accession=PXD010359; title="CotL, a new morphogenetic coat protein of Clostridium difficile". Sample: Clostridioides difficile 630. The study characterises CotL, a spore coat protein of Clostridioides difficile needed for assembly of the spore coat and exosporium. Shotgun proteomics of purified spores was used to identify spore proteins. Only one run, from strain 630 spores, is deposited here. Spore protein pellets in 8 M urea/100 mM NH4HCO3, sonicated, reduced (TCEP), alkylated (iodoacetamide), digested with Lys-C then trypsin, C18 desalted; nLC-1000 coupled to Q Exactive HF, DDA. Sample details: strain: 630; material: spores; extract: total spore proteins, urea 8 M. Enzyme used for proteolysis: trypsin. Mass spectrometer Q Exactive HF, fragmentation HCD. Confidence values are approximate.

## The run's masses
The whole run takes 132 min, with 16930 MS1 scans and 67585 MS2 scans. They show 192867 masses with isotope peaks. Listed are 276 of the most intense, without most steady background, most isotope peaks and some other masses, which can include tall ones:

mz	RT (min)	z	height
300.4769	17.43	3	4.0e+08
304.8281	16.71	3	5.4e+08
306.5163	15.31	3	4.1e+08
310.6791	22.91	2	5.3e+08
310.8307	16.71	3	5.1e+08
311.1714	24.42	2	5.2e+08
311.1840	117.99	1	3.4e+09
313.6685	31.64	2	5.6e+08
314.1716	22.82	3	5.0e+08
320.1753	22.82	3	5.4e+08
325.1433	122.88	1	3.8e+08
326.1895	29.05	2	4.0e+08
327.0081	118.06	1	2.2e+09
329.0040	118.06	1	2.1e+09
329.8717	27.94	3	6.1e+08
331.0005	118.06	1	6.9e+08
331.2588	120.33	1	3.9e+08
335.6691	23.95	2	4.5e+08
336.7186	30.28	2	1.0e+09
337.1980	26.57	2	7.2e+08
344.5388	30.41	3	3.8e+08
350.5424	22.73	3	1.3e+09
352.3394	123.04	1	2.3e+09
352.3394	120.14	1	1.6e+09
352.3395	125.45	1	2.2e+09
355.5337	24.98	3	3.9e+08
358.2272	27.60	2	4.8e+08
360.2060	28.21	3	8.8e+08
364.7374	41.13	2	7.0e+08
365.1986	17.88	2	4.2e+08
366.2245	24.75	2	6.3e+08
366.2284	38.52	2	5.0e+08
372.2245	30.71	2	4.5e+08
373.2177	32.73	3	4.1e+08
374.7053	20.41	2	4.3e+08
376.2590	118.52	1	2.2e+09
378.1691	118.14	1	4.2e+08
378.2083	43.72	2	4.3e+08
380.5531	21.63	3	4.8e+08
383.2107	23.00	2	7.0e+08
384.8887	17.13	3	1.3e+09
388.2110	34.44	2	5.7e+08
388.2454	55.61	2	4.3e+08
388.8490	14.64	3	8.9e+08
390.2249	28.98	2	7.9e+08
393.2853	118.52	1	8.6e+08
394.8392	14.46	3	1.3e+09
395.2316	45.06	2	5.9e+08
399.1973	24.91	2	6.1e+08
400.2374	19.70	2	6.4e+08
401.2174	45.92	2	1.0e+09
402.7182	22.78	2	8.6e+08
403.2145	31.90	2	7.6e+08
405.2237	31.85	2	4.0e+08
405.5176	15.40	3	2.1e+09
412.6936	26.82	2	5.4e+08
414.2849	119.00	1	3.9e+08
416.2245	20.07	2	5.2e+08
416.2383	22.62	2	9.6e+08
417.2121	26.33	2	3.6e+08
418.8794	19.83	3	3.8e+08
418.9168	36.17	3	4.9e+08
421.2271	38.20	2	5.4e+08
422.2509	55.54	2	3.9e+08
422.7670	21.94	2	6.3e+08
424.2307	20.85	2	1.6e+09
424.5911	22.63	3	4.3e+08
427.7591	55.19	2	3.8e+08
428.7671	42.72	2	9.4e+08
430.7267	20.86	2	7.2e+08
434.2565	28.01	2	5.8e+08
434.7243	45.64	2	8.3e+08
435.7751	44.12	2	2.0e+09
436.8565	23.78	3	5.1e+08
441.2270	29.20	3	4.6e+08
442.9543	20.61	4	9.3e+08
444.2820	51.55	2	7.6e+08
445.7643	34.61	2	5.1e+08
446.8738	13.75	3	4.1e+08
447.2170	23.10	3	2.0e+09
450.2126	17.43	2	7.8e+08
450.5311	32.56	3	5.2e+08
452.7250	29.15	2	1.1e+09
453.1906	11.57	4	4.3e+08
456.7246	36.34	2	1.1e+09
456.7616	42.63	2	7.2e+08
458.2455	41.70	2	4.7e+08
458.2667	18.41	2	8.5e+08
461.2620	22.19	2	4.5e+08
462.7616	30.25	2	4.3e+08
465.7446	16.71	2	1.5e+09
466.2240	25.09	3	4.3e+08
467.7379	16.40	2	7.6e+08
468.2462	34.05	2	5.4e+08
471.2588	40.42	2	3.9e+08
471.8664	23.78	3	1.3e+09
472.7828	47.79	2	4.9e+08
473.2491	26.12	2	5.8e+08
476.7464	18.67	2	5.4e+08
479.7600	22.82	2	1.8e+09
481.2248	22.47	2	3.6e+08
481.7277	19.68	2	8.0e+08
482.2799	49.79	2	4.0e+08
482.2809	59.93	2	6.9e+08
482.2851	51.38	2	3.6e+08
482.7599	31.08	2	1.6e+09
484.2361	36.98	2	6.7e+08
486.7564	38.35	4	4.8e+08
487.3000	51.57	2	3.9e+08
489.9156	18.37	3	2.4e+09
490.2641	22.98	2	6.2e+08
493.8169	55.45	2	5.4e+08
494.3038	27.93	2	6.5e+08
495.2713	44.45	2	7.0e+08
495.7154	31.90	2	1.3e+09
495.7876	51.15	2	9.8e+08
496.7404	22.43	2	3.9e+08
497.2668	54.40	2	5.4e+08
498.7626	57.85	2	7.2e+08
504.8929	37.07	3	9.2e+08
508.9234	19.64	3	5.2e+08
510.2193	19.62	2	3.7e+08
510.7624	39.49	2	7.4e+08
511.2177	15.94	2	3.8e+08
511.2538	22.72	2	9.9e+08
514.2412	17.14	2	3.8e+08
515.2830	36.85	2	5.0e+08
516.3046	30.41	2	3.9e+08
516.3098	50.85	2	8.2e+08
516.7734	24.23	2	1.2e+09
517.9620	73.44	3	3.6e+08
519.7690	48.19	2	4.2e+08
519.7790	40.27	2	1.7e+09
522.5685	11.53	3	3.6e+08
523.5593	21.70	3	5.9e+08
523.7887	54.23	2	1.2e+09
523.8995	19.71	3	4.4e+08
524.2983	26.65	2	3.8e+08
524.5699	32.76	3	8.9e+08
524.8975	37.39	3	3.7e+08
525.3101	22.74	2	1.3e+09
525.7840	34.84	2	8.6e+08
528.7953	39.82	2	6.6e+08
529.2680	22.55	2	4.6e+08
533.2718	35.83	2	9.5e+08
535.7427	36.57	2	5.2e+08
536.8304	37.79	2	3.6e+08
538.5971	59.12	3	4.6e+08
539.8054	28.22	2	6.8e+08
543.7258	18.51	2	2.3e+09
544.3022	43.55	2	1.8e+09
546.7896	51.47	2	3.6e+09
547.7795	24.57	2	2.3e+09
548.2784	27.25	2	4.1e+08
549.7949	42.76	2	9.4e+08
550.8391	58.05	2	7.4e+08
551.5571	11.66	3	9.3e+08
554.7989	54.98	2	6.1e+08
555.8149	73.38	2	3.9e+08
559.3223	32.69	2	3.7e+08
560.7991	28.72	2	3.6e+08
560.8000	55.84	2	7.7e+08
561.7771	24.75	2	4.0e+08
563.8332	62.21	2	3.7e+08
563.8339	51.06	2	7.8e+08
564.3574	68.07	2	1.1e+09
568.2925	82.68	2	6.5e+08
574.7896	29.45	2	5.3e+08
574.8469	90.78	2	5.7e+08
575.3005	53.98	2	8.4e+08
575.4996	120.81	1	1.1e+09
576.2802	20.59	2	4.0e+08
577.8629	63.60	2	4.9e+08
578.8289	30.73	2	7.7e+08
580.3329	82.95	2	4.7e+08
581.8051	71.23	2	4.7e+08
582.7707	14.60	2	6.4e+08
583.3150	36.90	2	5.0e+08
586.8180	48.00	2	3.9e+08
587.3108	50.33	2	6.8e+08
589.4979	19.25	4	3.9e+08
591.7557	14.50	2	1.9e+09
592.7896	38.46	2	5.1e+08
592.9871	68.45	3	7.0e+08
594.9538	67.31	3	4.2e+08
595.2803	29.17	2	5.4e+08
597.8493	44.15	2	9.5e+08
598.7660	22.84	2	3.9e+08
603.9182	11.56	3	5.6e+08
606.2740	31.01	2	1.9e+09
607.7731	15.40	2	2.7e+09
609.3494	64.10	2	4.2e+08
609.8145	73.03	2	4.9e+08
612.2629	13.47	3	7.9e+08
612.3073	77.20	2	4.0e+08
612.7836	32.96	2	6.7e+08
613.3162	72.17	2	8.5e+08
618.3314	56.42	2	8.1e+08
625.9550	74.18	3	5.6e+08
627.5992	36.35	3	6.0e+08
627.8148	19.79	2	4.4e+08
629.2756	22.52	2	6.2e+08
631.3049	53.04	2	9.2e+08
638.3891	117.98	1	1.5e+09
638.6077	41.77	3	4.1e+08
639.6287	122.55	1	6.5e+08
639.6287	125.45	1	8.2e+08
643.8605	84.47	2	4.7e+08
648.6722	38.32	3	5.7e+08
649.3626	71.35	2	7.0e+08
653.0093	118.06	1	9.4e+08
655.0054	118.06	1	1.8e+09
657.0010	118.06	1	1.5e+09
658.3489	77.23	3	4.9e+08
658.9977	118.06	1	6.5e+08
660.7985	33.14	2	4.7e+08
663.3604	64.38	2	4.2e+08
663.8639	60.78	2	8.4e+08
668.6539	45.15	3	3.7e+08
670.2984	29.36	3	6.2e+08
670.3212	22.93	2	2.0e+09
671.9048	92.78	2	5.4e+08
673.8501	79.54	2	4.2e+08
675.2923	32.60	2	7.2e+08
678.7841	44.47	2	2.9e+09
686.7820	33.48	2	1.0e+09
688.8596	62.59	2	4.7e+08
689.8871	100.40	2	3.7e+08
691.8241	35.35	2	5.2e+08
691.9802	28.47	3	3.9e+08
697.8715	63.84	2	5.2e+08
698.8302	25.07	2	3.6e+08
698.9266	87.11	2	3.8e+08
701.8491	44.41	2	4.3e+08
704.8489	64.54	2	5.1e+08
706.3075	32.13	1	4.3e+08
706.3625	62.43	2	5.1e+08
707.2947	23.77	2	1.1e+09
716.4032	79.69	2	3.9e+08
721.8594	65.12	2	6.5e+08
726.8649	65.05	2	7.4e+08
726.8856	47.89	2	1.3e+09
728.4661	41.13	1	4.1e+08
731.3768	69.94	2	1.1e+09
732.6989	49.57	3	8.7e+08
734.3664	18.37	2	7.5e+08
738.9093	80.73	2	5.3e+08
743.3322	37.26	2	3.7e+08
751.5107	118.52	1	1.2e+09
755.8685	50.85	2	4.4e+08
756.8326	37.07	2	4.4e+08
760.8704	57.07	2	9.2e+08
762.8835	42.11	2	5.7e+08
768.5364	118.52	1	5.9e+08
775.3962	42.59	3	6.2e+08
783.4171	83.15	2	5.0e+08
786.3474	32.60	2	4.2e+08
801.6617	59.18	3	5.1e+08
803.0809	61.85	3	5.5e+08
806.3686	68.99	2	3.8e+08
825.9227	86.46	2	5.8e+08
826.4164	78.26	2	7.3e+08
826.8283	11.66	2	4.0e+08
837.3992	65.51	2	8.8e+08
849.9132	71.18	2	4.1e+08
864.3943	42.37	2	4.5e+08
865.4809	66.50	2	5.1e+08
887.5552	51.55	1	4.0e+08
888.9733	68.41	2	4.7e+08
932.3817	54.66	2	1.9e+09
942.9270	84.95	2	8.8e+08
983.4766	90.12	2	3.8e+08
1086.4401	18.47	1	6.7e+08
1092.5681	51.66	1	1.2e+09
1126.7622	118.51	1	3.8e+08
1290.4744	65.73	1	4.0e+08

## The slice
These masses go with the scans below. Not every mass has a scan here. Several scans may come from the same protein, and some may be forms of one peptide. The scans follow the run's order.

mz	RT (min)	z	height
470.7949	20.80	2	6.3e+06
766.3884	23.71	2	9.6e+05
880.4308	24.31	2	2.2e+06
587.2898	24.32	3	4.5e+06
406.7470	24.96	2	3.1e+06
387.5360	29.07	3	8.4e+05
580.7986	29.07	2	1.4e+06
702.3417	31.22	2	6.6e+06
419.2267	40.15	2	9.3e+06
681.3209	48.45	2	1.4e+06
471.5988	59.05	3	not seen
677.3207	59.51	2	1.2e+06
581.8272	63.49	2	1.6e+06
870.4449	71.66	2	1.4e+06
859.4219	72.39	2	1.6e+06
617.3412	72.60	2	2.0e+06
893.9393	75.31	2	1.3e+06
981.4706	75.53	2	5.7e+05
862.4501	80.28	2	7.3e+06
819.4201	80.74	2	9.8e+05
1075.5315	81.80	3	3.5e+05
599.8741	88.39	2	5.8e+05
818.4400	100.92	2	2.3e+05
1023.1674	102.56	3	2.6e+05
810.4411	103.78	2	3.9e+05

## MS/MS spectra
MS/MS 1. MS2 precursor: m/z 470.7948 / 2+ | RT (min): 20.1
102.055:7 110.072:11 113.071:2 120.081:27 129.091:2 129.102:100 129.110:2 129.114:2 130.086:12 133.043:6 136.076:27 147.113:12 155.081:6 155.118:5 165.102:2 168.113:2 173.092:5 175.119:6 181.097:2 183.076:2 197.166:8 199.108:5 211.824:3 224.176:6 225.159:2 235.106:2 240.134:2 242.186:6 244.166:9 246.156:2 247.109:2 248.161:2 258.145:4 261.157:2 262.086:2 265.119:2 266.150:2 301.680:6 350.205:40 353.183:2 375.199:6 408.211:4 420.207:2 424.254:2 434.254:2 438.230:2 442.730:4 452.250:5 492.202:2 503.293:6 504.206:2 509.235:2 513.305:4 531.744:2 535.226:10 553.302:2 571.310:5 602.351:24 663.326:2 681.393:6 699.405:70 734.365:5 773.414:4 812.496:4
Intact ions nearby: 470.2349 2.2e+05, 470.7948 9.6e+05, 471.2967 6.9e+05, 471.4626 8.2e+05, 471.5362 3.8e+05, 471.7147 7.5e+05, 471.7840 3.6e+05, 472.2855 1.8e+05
Explained peaks: 129.102 [y1-H2O], 130.086 [y1-NH3], 147.113 [y1], 224.176 [b2-H2O], 225.159 [b2-NH3], 240.134 [internal-ASV-H2O], 242.186 [b2], 248.161 [y2], 258.145 [internal-ASV], 266.150 [internal-PPA], 301.680 [y6++], 350.205 [y7++], 353.183 [internal-PPAS], 452.250 [internal-PPASV], 553.302 [internal-PPASVT], 602.351 [y6], 681.393 [y7-H2O], 699.405 [y7], 812.496 [y8]
Assignment: KLPPASVTK
Confidence in the match: 0.99
From: serine-type D-Ala-D-Ala carboxypeptidase (dacF, Q18BF4)

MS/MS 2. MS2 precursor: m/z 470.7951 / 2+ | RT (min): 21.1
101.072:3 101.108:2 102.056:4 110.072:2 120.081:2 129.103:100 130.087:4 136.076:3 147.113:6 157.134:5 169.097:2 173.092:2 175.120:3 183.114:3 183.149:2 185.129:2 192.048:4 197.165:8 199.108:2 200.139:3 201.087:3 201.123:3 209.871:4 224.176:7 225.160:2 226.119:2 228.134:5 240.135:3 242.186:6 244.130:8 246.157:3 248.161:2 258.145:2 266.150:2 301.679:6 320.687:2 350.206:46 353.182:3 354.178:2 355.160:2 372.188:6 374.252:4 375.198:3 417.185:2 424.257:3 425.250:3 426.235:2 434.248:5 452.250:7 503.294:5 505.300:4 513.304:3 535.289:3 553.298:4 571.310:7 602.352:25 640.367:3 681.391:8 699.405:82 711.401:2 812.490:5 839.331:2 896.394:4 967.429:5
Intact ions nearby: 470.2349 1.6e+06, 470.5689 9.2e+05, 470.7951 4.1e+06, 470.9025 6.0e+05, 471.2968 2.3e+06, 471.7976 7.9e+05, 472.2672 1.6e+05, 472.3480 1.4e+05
The same precursor as scan 1. Shared peaks include scan 1's b2, y1, y2, y6, y6++, y7, y7++ and y8.
Explained peaks: 101.108 [a1], 129.103 [y1-H2O], 130.087 [y1-NH3], 147.113 [y1], 169.097 [internal-PA], 183.114 [internal-VT-H2O], 201.123 [internal-VT], 224.176 [b2-H2O], 225.160 [b2-NH3], 240.135 [internal-ASV-H2O], 242.186 [b2], 248.161 [y2], 258.145 [internal-ASV], 266.150 [internal-PPA], 301.679 [y6++], 350.206 [y7++], 353.182 [internal-PPAS], 452.250 [internal-PPASV], 505.300 [y5], 553.298 [internal-PPASVT], 602.352 [y6], 681.391 [y7-H2O], 699.405 [y7], 812.490 [y8]
Assignment: KLPPASVTK
Confidence in the match: 0.99
From: serine-type D-Ala-D-Ala carboxypeptidase (dacF, Q18BF4)

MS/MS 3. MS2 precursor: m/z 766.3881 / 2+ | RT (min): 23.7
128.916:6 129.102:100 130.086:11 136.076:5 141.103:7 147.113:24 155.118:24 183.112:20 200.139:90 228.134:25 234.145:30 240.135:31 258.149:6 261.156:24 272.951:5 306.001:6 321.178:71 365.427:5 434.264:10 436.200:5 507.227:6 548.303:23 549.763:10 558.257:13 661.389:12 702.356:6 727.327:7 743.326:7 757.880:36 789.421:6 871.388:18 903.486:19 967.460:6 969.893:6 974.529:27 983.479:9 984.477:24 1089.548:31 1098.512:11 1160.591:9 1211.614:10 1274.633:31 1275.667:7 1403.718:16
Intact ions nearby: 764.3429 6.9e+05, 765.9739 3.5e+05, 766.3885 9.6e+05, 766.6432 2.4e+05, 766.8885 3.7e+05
Explained peaks: 129.102 [y1-H2O], 130.086 [y1-NH3], 147.113 [y1], 200.139 [internal-LN-CO], 228.134 [internal-LN], 234.145 [y2], 240.135 [b2-H2O], 258.149 [b2], 321.178 [y3], 434.264 [y4], 436.200 [b8++], 548.303 [y5], 549.763 [b10++], 558.257 [b5], 661.389 [y6], 743.326 [b7], 757.880 [precursor-NH3++], 871.388 [b8], 903.486 [y8], 967.460 [b9-NH3], 974.529 [y9], 984.477 [b9], 1089.548 [y10], 1098.512 [b10], 1160.591 [y11], 1211.614 [b11], 1274.633 [y12]
Assignment: KENADANQLNISSK
Confidence in the match: 0.99
From: serine-type D-Ala-D-Ala carboxypeptidase (dacF, Q18BF4)

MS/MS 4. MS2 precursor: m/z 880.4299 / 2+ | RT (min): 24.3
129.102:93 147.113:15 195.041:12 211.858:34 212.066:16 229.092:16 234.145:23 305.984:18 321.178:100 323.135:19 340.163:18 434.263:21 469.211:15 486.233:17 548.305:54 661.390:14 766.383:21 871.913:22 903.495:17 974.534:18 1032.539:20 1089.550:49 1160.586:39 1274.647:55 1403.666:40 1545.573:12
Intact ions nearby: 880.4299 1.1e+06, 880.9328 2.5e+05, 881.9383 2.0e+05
Relative to scan 3, this peptide measures about 228.08 Da heavier. Shared peaks include scan 3's y4, y5, y6, y8, y9, y10, y11 and y12. Moved by the same mass: that scan's b2 to 486.233 (b4 here).
Explained peaks: 129.102 [y1-H2O], 147.113 [y1], 212.066 [b2-NH3], 229.092 [b2], 234.145 [y2], 321.178 [y3], 340.163 [b3-NH3], 434.263 [y4], 469.211 [b4-NH3], 486.233 [b4], 548.305 [y5], 661.390 [y6], 766.383 [y14++], 871.913 [precursor-NH3++], 903.495 [y8], 974.534 [y9], 1089.550 [y10], 1160.586 [y11], 1274.647 [y12], 1403.666 [y13]
Assignment: NNKENADANQLNISSK
Confidence in the match: 0.99
From: serine-type D-Ala-D-Ala carboxypeptidase (dacF, Q18BF4)

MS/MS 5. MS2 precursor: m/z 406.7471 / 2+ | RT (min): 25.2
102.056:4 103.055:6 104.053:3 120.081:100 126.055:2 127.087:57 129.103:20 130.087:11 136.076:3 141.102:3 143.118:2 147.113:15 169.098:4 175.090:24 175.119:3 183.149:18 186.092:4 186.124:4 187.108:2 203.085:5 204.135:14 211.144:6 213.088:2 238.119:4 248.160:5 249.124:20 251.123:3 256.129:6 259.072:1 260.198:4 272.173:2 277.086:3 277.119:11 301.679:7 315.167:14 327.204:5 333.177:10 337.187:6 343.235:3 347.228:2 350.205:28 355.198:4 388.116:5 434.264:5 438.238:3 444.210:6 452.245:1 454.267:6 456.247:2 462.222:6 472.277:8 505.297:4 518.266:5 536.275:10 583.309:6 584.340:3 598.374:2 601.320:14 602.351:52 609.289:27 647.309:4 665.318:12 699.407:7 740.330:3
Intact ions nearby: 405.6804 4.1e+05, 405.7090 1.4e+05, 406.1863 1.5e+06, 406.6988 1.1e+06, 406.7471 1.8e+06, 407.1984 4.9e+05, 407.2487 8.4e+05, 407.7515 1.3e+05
Relative to scan 1, this peptide measures about 128.10 Da lighter. Shared peaks include scan 1's y1, y2, y6, y6++, y7 and y7++.
Explained peaks: 129.103 [y1-H2O], 130.087 [y1-NH3], 147.113 [y1], 183.149 [a2], 211.144 [b2], 238.119 [internal-PAS-H2O], 248.160 [y2], 256.129 [internal-PAS], 301.679 [y6++], 347.228 [y3], 350.205 [y7++], 355.198 [internal-PASV], 434.264 [y4], 456.247 [internal-PASVT], 505.297 [y5], 584.340 [y6-H2O], 602.351 [y6], 699.407 [y7]
Assignment: LPPASVTK
Confidence in the match: 0.99
From: serine-type D-Ala-D-Ala carboxypeptidase (dacF, Q18BF4)
Probably mixed in: AMFEEGK (2+, m/z 406.19): 203.085 [b2], 204.135 [y2], 333.177 [y3], 462.222 [y4], 609.289 [y5], 740.330 [y6]

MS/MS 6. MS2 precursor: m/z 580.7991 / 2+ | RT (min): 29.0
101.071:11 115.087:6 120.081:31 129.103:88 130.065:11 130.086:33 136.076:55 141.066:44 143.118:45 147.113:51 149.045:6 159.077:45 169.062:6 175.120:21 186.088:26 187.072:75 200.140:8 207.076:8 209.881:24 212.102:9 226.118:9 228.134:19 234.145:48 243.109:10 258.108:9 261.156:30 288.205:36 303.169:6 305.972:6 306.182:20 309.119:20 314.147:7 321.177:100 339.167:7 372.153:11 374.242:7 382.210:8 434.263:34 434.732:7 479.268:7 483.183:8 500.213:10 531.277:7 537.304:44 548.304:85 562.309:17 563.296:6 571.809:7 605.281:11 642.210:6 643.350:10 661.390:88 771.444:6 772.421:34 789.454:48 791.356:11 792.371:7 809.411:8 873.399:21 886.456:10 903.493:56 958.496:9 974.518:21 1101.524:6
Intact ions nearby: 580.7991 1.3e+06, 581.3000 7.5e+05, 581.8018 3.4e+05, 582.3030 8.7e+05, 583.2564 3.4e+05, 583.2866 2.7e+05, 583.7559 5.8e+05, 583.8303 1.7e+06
Against scan 3, the neutral mass is about 371.18 Da lighter. Recurring here: that scan's y1, y2, y3, y4, y5, y6, y8 and y9. Moved by the same mass: scan 3's b7 to 372.153 (b4 here), b8 to 500.213 (b5 here).
Explained peaks: 101.071 [imm(Q)], 129.103 [y1-H2O], 130.086 [y1-NH3], 147.113 [y1], 159.077 [a2], 169.062 [b2-H2O], 186.088 [internal-AN], 187.072 [b2], 200.140 [internal-LN-CO], 228.134 [internal-LN], 234.145 [y2], 243.109 [internal-NQ], 258.108 [b3], 303.169 [y3-H2O], 314.147 [internal-ANQ], 321.177 [y3], 372.153 [b4], 434.263 [y4], 483.183 [b5-NH3], 500.213 [b5], 531.277 [y5-NH3], 548.304 [y5], 661.390 [y6], 771.444 [y7-H2O], 772.421 [y7-NH3], 789.454 [y7], 886.456 [y8-NH3], 903.493 [y8], 974.518 [y9]
Assignment: ADANQLNISSK
Confidence in the match: 0.99
From: serine-type D-Ala-D-Ala carboxypeptidase (dacF, Q18BF4)

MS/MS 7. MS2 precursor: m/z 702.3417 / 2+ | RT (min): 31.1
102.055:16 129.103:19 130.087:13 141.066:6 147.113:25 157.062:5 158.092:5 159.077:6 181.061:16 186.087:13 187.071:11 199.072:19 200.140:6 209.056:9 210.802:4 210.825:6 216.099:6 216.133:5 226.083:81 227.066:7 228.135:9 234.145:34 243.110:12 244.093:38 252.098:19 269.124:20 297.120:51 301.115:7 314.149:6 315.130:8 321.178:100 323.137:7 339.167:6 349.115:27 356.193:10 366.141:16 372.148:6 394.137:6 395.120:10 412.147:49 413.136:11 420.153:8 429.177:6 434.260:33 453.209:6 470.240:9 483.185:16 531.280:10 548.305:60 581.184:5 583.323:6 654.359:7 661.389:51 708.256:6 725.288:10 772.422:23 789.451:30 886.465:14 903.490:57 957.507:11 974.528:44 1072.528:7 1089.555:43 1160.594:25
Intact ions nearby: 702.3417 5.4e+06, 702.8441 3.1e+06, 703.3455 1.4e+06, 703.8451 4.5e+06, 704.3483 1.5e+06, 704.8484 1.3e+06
Against scan 3, this peptide measures about 128.09 Da lighter. Recurring here: scan 3's y3, y4, y5, y6, y8, y9, y10 and y11.
Explained peaks: 102.055 [a1], 129.103 [y1-H2O], 130.087 [y1-NH3], 147.113 [y1], 158.092 [internal-NA-CO], 159.077 [internal-AD-CO], 186.087 [internal-NA], 187.071 [internal-AD], 200.140 [internal-LN-CO], 216.099 [a2], 216.133 [y2-H2O], 226.083 [b2-H2O], 227.066 [b2-NH3], 228.135 [internal-LN], 234.145 [y2], 243.110 [internal-NQ], 244.093 [b2], 297.120 [b3-H2O], 301.115 [internal-NAD], 314.149 [internal-ANQ], 315.130 [b3], 321.178 [y3], 356.193 [internal-NQL], 412.147 [b4-H2O], 429.177 [internal-DANQ], 434.260 [y4], 470.240 [internal-NQLN], 483.185 [b5-H2O], 531.280 [y5-NH3], 548.305 [y5], 661.389 [y6], 725.288 [b7-H2O], 772.422 [y7-NH3], 789.451 [y7], 886.465 [y8-NH3], 903.490 [y8], 957.507 [y9-NH3], 974.528 [y9], 1072.528 [y10-NH3], 1089.555 [y10], 1160.594 [y11]
Assignment: ENADANQLNISSK
Confidence in the match: 0.99
From: serine-type D-Ala-D-Ala carboxypeptidase (dacF, Q18BF4)

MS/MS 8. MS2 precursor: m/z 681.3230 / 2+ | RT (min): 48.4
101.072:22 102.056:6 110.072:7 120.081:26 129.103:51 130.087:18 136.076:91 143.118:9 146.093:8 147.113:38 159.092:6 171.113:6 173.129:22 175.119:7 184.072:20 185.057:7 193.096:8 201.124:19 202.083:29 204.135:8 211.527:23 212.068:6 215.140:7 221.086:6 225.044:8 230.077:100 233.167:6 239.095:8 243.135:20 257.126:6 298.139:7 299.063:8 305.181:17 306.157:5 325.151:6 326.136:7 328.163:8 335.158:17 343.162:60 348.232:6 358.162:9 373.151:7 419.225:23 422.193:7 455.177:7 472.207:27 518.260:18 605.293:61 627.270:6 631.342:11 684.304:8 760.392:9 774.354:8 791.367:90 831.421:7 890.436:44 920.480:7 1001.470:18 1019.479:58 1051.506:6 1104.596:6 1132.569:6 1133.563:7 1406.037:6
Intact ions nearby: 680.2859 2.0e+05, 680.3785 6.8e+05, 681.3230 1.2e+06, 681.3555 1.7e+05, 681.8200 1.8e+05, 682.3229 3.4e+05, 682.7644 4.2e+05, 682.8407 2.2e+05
Explained peaks: 102.056 [imm(E)], 129.103 [y1-H2O], 130.087 [y1-NH3], 147.113 [y1], 159.092 [imm(W)], 202.083 [a2], 204.135 [y2], 212.068 [b2-H2O], 215.140 [internal-IE-CO], 230.077 [b2], 243.135 [internal-IE], 305.181 [y3], 325.151 [b3-H2O], 326.136 [b3-NH3], 343.162 [b3], 358.162 [internal-DIE], 373.151 [internal-WGE], 419.225 [y4], 455.177 [b4-NH3], 472.207 [b4], 605.293 [y6], 774.354 [y7-NH3], 791.367 [y7], 890.436 [y8], 1001.470 [y9-H2O], 1019.479 [y9], 1132.569 [y10], 1133.563 [y10 isotope]
Assignment: NDIEVWGENTGK
Confidence in the match: 0.99
From: histidine kinase (CD630_15790, Q186D3)

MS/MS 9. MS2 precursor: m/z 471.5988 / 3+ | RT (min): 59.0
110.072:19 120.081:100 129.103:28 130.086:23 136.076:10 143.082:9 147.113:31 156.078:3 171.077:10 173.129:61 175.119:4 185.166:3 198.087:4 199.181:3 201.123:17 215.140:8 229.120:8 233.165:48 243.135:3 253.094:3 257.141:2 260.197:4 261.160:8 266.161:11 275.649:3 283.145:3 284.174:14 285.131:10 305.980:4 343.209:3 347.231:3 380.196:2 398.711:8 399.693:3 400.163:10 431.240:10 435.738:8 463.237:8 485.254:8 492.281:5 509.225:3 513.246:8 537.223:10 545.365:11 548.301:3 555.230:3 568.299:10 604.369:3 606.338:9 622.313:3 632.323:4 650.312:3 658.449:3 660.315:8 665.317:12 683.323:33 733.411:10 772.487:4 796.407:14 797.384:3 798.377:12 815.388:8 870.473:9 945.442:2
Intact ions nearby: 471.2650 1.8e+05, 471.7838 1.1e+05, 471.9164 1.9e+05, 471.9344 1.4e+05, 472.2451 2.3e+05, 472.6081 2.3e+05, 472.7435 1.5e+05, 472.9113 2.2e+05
Explained peaks: 110.072 [imm(H)], 129.103 [y1-H2O], 130.086 [y1-NH3], 147.113 [y1], 173.129 [a2], 201.123 [b2], 260.197 [y2], 347.231 [y3], 380.196 [internal-ELH], 435.738 [y8++], 492.281 [y9++], 604.369 [y6], 606.338 [y11++], 733.411 [y7], 870.473 [y8]
Assignment: SLVELHEGSISLK via the M+1 peak
Confidence in the match: 0.99
From: histidine kinase (CD630_15790, Q186D3)

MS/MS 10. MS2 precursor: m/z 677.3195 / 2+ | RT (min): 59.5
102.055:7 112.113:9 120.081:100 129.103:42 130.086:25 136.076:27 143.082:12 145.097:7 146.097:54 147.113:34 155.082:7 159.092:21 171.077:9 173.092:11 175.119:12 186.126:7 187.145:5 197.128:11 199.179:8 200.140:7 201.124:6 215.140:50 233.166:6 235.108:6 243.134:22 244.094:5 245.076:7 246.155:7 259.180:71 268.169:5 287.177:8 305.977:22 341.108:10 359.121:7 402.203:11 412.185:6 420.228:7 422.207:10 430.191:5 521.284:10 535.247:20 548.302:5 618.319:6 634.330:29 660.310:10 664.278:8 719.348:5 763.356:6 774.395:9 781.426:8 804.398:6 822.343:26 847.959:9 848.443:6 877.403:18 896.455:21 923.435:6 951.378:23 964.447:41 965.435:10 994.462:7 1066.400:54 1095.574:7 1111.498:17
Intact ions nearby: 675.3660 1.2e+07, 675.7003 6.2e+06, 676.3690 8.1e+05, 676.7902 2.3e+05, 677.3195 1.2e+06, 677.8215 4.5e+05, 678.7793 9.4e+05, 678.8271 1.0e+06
Explained peaks: 102.055 [a1], 120.081 [imm(F)], 129.103 [y1-H2O], 130.086 [y1-NH3], 147.113 [y1], 215.140 [a2], 243.134 [b2], 420.228 [y3], 430.191 [internal-SNEV], 535.247 [y4], 634.330 [y5], 763.356 [y6], 877.403 [y7], 964.447 [y8], 1111.498 [y9]
Assignment: ELFSNEVDC(+57.02)IK
Confidence in the match: 0.99
From: histidine kinase (CD630_15790, Q186D3)

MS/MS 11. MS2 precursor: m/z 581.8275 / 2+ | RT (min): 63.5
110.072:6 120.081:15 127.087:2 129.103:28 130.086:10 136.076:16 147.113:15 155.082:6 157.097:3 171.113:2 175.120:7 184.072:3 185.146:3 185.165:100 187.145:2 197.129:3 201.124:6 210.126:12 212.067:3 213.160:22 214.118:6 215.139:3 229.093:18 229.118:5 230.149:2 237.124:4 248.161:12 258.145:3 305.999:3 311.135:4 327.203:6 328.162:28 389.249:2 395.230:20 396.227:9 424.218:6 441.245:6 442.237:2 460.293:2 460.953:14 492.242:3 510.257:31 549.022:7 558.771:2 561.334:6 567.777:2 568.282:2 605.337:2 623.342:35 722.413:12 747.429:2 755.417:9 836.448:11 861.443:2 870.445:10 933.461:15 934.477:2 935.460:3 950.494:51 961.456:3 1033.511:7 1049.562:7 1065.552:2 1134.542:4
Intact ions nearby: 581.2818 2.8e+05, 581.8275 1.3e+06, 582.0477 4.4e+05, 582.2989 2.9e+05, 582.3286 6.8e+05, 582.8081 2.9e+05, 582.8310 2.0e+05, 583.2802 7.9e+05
Explained peaks: 120.081 [imm(F)], 129.103 [y1-H2O], 130.086 [y1-NH3], 147.113 [y1], 185.165 [a2], 201.124 [internal-ID-CO], 213.160 [b2], 214.118 [internal-VN], 229.093 [internal-NN], 229.118 [internal-ID], 230.149 [y2-H2O], 248.161 [y2], 327.203 [b3], 328.162 [internal-VNN], 395.230 [y3], 424.218 [b4-NH3], 441.245 [b4], 492.242 [y4-H2O], 510.257 [y4], 623.342 [y5], 722.413 [y6], 836.448 [y7], 950.494 [y8], 1049.562 [y9]
Assignment: LVNNVIDFTK
Confidence in the match: 0.99
From: histidine kinase (CD630_15790, Q186D3)

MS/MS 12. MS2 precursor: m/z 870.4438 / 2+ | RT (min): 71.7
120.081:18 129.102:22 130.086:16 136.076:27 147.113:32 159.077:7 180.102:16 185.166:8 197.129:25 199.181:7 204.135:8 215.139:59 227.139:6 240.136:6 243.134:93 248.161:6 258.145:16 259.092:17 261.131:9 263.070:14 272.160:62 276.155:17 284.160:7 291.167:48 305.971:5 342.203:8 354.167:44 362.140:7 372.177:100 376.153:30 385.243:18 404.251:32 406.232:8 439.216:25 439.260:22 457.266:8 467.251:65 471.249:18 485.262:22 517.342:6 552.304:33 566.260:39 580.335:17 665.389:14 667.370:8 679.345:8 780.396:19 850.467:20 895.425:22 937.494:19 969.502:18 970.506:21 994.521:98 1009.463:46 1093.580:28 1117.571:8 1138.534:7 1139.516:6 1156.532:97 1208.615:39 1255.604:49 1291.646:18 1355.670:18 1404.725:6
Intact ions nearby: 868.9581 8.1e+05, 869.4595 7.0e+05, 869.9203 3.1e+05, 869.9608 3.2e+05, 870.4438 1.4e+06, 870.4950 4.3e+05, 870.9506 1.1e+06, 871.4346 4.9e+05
Explained peaks: 129.102 [y1-H2O], 130.086 [y1-NH3], 136.076 [imm(Y)], 147.113 [y1], 159.077 [b2], 258.145 [y2-H2O], 272.160 [b3], 276.155 [y2], 362.140 [internal-M(+15.99)DV], 376.153 [internal-LM(+15.99)D], 385.243 [b4], 439.216 [y3], 552.304 [y4], 665.389 [y5], 850.467 [y7], 937.494 [y8], 994.521 [y9], 1093.580 [y10], 1208.615 [y11], 1291.646 [y12-CH4SO], 1355.670 [y12]
Assignment: SAILM(+15.99)DVGSGQILYEK
Confidence in the match: 0.99
From: serine-type D-Ala-D-Ala carboxypeptidase (dacF, Q18BF4)
Probably mixed in: LEEIVFNDTIC(+57.02)SATK (2+, m/z 870.43): 243.134 [b2], 248.161 [y2], 372.177 [b3], 406.232 [y4], 485.262 [b4], 566.260 [y5], 679.345 [y6], 780.396 [y7], 895.425 [y8], 1009.463 [y9], 1156.532 [y10], 1255.604 [y11]

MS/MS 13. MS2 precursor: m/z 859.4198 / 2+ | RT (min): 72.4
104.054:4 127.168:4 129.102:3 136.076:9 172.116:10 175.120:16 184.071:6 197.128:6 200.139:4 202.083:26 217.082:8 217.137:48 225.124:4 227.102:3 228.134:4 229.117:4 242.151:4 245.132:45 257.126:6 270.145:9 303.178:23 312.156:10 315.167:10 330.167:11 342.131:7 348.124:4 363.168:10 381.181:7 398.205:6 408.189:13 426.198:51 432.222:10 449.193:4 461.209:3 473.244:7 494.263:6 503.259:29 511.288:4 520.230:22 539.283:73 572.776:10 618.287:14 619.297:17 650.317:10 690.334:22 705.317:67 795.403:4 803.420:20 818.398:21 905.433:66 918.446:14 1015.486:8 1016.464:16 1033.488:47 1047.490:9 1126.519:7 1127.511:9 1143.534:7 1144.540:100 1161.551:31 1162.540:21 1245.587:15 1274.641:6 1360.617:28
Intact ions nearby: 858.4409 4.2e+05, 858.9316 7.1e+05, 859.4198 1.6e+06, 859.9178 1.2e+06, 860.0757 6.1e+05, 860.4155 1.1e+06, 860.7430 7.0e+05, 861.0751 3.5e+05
Explained peaks: 104.054 [imm(M)], 175.120 [y1], 217.137 [a2], 242.151 [internal-AVA], 245.132 [b2], 312.156 [internal-IDT-H2O], 330.167 [internal-IDT], 342.131 [internal-PED], 449.193 [y3], 473.244 [b4], 520.230 [y4], 572.776 [y10++], 619.297 [y5], 690.334 [y6], 803.420 [y7], 918.446 [y8], 1047.490 [y9], 1127.511 [y10-NH3], 1144.540 [y10], 1245.587 [y11], 1360.617 [y12]
Assignment: MLIDTPEDIAVAC(+57.02)NR
Confidence in the match: 0.99
From: Metallo-hydrolase/oxidoreductase (CD630_06920, Q189N7)

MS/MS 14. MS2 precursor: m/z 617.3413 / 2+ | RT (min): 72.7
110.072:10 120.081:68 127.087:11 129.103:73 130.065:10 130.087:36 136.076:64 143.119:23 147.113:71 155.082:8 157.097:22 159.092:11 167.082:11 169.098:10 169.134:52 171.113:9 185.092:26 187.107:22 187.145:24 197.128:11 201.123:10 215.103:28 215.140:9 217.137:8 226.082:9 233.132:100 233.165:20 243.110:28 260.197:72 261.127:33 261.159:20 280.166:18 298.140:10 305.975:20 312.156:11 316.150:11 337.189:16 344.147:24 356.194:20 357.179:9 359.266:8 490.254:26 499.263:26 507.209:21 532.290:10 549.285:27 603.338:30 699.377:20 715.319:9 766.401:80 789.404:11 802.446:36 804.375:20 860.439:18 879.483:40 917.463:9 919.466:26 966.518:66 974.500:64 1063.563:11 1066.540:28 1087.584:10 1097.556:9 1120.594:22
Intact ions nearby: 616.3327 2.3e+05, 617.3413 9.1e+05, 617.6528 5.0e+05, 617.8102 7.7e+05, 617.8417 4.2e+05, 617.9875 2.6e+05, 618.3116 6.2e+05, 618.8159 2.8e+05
Explained peaks: 129.103 [y1-H2O], 130.087 [y1-NH3], 136.076 [imm(Y)], 143.119 [a2], 147.113 [y1], 171.113 [b2], 260.197 [y2], 337.189 [b4-H2O], 344.147 [internal-IDD], 490.254 [y4], 507.209 [internal-YIDD], 532.290 [y9++], 603.338 [y5], 766.401 [y6], 879.483 [y7], 966.518 [y8], 974.500 [b9], 1063.563 [y9], 1087.584 [b10], 1120.594 [y10]
Assignment: LGPSLYIDDIK
Confidence in the match: 0.99
From: Metallo-hydrolase/oxidoreductase (CD630_06920, Q189N7)

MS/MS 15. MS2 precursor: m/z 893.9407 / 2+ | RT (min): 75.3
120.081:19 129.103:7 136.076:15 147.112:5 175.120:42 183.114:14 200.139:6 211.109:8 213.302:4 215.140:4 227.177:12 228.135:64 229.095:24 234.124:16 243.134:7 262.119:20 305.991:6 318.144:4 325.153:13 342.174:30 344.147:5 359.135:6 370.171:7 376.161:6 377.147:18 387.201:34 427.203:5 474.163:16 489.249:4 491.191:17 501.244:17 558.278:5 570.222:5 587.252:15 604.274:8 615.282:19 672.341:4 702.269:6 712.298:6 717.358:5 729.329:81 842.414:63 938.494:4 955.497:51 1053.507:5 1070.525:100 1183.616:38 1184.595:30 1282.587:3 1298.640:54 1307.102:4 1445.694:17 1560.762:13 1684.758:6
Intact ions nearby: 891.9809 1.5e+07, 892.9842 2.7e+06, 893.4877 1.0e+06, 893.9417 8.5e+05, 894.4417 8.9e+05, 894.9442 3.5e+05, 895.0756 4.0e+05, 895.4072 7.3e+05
Explained peaks: 120.081 [imm(F)], 175.120 [y1], 200.139 [a2], 211.109 [b2-NH3], 227.177 [internal-LI], 228.135 [b2], 229.095 [internal-NN], 234.124 [internal-NF-CO], 262.119 [internal-NF], 325.153 [b3-NH3], 342.174 [b3], 344.147 [internal-DID], 370.171 [y3-NH3], 376.161 [internal-NNF], 377.147 [internal-NFD], 387.201 [y3], 489.249 [b4], 491.191 [internal-NNFD], 501.244 [y4], 587.252 [b5-NH3], 604.274 [b5], 615.282 [y5], 712.298 [y6-NH3], 717.358 [b6], 729.329 [y6], 842.414 [y7], 955.497 [y8], 1053.507 [y9-NH3], 1070.525 [y9], 1183.616 [y10], 1298.640 [y11], 1445.694 [y12]
Assignment: INNFDIDLINNNPDR
Confidence in the match: 0.99
From: Metallo-hydrolase/oxidoreductase (CD630_06920, Q189N7)

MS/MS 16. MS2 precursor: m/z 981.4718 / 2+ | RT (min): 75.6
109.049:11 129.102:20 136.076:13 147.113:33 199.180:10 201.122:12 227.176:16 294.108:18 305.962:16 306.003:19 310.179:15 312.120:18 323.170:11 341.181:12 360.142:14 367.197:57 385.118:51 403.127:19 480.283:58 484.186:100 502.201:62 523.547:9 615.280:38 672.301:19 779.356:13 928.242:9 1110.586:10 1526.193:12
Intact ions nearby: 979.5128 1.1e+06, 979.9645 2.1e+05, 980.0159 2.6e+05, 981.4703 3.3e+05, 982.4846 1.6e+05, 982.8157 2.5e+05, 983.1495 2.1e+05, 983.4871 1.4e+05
Explained peaks: no ion series assigned
Assignment: no peptide assigned

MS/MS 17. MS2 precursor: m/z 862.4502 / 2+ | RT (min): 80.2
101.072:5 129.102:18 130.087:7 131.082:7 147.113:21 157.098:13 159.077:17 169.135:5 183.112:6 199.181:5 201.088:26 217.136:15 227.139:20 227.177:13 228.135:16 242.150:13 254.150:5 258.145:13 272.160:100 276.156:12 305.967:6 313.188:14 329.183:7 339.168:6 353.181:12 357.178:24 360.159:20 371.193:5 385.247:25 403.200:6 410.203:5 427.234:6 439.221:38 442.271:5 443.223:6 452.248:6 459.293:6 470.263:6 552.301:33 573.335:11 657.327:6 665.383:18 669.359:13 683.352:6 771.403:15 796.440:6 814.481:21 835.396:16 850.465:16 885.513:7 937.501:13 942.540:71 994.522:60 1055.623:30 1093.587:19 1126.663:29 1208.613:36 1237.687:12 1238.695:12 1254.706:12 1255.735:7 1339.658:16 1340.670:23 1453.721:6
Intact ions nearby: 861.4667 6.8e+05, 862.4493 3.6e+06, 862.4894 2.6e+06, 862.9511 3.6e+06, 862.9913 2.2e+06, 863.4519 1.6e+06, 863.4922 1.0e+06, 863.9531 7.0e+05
Relative to scan 12, the neutral mass is about 15.99 Da lighter. Recurring here: scan 12's y3, y4, y5, y7, y8, y9, y10 and y11. Shifted by that mass: that scan's y12 to 1339.658.
Explained peaks: 101.072 [imm(Q)], 129.102 [y1-H2O], 130.087 [y1-NH3], 131.082 [a2], 147.113 [y1], 159.077 [b2], 199.181 [internal-IL-CO], 227.177 [internal-IL], 242.150 [internal-QI], 254.150 [b3-H2O], 258.145 [y2-H2O], 272.160 [b3], 276.156 [y2], 360.159 [internal-LMD], 385.247 [b4], 439.221 [y3], 552.301 [y4], 665.383 [y5], 850.465 [y7], 937.501 [y8], 994.522 [y9], 1093.587 [y10], 1208.613 [y11], 1339.658 [y12], 1340.670 [y12 isotope]
Assignment: SAILMDVGSGQILYEK
Confidence in the match: 0.99
From: serine-type D-Ala-D-Ala carboxypeptidase (dacF, Q18BF4)
Probably mixed in: GVAEIQAIGAGALNQAIK (2+, m/z 862.49): 157.098 [b2], 228.135 [b3], 357.178 [b4], 459.293 [y4], 470.263 [b5], 573.335 [y5], 669.359 [b7], 814.481 [y8], 885.513 [y9], 942.540 [y10], 1055.623 [y11], 1126.663 [y12]

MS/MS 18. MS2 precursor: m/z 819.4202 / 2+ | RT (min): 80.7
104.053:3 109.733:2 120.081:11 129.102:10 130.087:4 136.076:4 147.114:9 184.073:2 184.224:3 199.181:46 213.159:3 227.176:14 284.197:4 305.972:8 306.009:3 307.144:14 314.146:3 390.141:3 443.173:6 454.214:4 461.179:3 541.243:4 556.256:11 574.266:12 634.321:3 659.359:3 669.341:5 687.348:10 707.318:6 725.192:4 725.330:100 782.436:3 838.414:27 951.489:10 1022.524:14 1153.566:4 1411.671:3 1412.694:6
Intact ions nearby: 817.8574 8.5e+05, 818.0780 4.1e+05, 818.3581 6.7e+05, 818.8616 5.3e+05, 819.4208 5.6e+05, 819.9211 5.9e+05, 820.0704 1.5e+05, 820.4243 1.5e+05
Explained peaks: 104.053 [imm(M)], 120.081 [imm(F)], 129.102 [y1-H2O], 130.087 [y1-NH3], 147.114 [y1], 199.181 [a2], 227.176 [b2], 284.197 [b3], 307.144 [y2], 454.214 [y3], 541.243 [y4], 634.321 [y12++], 659.359 [a8], 669.341 [b8-H2O], 687.348 [b8], 707.318 [y6-H2O], 725.330 [y6], 838.414 [y7], 951.489 [y8], 1022.524 [y9], 1153.566 [y10], 1411.671 [y14]
Assignment: IIGSGGMAIIPSSFC(+57.02)K
Confidence in the match: 0.99
From: Metallo-hydrolase/oxidoreductase (CD630_06920, Q189N7)

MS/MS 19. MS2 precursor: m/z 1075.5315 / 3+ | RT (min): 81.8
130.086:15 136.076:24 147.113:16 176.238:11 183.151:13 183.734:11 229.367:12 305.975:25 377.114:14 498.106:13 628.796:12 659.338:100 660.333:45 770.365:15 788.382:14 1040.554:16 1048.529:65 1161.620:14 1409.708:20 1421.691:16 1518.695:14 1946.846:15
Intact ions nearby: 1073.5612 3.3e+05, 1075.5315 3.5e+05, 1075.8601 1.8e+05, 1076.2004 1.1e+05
Explained peaks: 130.086 [y1-NH3], 147.113 [y1], 659.338 [y6], 770.365 [y7-H2O], 788.382 [y7], 1040.554 [b9], 1048.529 [y9], 1161.620 [y10]
Assignment: IKLDDEVQVSETASSMGGSQIFLEPGETQK via the M+1 peak
Confidence in the match: 0.60
From: serine-type D-Ala-D-Ala carboxypeptidase (dacF, Q18BF4), if the peptide is right

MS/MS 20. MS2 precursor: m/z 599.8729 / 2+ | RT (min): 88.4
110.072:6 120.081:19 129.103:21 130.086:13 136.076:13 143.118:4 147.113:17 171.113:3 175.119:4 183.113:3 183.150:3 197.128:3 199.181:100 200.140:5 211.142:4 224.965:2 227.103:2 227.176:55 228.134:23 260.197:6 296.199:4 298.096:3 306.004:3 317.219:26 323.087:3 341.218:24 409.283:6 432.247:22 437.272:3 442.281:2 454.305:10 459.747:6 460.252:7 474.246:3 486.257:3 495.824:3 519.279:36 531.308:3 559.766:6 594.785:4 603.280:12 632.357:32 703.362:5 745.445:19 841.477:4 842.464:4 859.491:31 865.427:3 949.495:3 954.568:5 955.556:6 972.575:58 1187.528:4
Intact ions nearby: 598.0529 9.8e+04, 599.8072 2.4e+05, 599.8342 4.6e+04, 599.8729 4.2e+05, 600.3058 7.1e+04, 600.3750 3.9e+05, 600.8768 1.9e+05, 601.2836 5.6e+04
Explained peaks: 129.103 [y1-H2O], 130.086 [y1-NH3], 143.118 [internal-GI-CO], 147.113 [y1], 171.113 [internal-GI], 199.181 [a2], 200.140 [internal-LN-CO], 227.176 [b2], 228.134 [internal-LN], 260.197 [y2], 317.219 [y3], 341.218 [internal-ILN], 432.247 [y4], 437.272 [b4-NH3], 454.305 [b4], 519.279 [y5], 632.357 [y6], 745.445 [y7], 841.477 [y8-H2O], 842.464 [y8-NH3], 859.491 [y8], 954.568 [y9-H2O], 955.556 [y9-NH3], 972.575 [y9]
Assignment: IILNLLSN(+0.98)GIK
Confidence in the match: 0.99
From: histidine kinase (CD630_15790, Q186D3)

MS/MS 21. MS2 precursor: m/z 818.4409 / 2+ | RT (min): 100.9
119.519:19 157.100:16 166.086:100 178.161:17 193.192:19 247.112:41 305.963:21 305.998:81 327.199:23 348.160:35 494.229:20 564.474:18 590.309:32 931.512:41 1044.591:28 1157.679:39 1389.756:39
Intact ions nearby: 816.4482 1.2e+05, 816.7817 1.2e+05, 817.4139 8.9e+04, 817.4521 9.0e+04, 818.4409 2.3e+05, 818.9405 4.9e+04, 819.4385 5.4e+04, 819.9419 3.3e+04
Explained peaks: 247.112 [b2], 348.160 [b3], 590.309 [y6], 931.512 [y9], 1044.591 [y10], 1157.679 [y11], 1389.756 [y13]
Assignment: VM(+15.99)TMLLIVEALDSGK
Confidence in the match: 0.90
From: serine-type D-Ala-D-Ala carboxypeptidase (dacF, Q18BF4)

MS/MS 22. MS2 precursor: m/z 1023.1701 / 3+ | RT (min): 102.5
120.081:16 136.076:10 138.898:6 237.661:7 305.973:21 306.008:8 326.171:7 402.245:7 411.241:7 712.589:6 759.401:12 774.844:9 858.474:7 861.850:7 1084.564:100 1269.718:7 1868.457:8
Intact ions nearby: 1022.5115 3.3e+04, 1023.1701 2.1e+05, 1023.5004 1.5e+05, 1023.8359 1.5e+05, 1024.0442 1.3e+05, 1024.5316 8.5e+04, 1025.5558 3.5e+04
Explained peaks: 120.081 [imm(F)], 136.076 [imm(Y)], 326.171 [internal-PEV], 402.245 [y3], 759.401 [y6], 858.474 [y7], 1084.564 [y9]
Assignment: IGC(+57.02)DFITGENNPIGFYALPEVIEDINR via the M+1 peak
Confidence in the match: 0.60
From: Metallo-hydrolase/oxidoreductase (CD630_06920, Q189N7), if the peptide is right

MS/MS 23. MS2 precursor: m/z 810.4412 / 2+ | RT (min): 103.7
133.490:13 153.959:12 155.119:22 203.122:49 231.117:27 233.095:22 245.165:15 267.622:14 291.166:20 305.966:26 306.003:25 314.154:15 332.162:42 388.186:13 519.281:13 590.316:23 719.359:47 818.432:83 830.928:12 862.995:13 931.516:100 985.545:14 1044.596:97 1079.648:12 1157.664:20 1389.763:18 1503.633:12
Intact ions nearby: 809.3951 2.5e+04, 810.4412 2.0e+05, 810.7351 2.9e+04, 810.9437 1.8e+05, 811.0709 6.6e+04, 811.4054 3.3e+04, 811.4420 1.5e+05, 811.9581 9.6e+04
Compared with scan 21, this peptide measures about 16.00 Da lighter. Recurring here: that scan's y6, y9, y10, y11 and y13. Moved by the same mass: that scan's b2 to 231.117, b3 to 332.162.
Explained peaks: 203.122 [a2], 231.117 [b2], 233.095 [internal-MT], 291.166 [y3], 314.154 [b3-H2O], 332.162 [b3], 388.186 [y4-H2O], 519.281 [y5], 590.316 [y6], 719.359 [y7], 818.432 [y8], 931.516 [y9], 1044.596 [y10], 1157.664 [y11], 1389.763 [y13]
Assignment: VMTMLLIVEALDSGK
Confidence in the match: 0.99
From: serine-type D-Ala-D-Ala carboxypeptidase (dacF, Q18BF4)

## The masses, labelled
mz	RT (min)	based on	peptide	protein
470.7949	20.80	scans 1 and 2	KLPPASVTK	dacF
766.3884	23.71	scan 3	KENADANQLNISSK	dacF
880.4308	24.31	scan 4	NNKENADANQLNISSK	dacF
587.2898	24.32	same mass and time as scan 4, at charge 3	NNKENADANQLNISSK	dacF
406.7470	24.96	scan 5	LPPASVTK	dacF
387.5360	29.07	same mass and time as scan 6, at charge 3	ADANQLNISSK	dacF
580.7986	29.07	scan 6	ADANQLNISSK	dacF
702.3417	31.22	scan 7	ENADANQLNISSK	dacF
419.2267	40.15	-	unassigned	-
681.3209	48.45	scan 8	NDIEVWGENTGK	histidine kinase (Q186D3)
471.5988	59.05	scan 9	SLVELHEGSISLK via the M+1 peak	histidine kinase (Q186D3)
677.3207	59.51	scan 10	ELFSNEVDC(+57.02)IK	histidine kinase (Q186D3)
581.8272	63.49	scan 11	LVNNVIDFTK	histidine kinase (Q186D3)
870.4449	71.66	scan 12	SAILM(+15.99)DVGSGQILYEK	dacF
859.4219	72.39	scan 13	MLIDTPEDIAVAC(+57.02)NR	Metallo-hydrolase/oxidoreductase (Q189N7)
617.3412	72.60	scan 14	LGPSLYIDDIK	Metallo-hydrolase/oxidoreductase (Q189N7)
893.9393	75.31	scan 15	INNFDIDLINNNPDR	Metallo-hydrolase/oxidoreductase (Q189N7)
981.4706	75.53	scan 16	unassigned	-
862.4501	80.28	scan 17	SAILMDVGSGQILYEK	dacF
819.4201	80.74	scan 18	IIGSGGMAIIPSSFC(+57.02)K	Metallo-hydrolase/oxidoreductase (Q189N7)
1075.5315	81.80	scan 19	IKLDDEVQVSETASSMGGSQIFLEPGETQK via the M+1 peak (uncertain)	dacF, if the peptide is right
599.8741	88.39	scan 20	IILNLLSN(+0.98)GIK	histidine kinase (Q186D3)
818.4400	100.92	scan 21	VM(+15.99)TMLLIVEALDSGK	dacF
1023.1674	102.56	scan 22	IGC(+57.02)DFITGENNPIGFYALPEVIEDINR via the M+1 peak (uncertain)	Metallo-hydrolase/oxidoreductase (Q189N7), if the peptide is right
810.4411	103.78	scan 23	VMTMLLIVEALDSGK	dacF

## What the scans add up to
- Scans 1, 2, 3, 4, 5, 6, 7, 12, 17, 21 and 23: 8 peptides of serine-type D-Ala-D-Ala carboxypeptidase (dacF, Q18BF4). These scans cover residues 24-55 and 60-83 of its 387 residues. Scan 19 may belong here too.
- Scans 8, 9, 10, 11 and 20: 5 peptides of histidine kinase (CD630_15790, Q186D3). These scans cover residues 71-81, 162-173, 419-428, 486-496 and 561-573 of its 618 residues.
- Scans 13, 14, 15 and 18: 4 peptides of Metallo-hydrolase/oxidoreductase (CD630_06920, Q189N7). These scans cover residues 5-20, 37-62 and 142-156 of its 273 residues. Scan 22 may belong here too.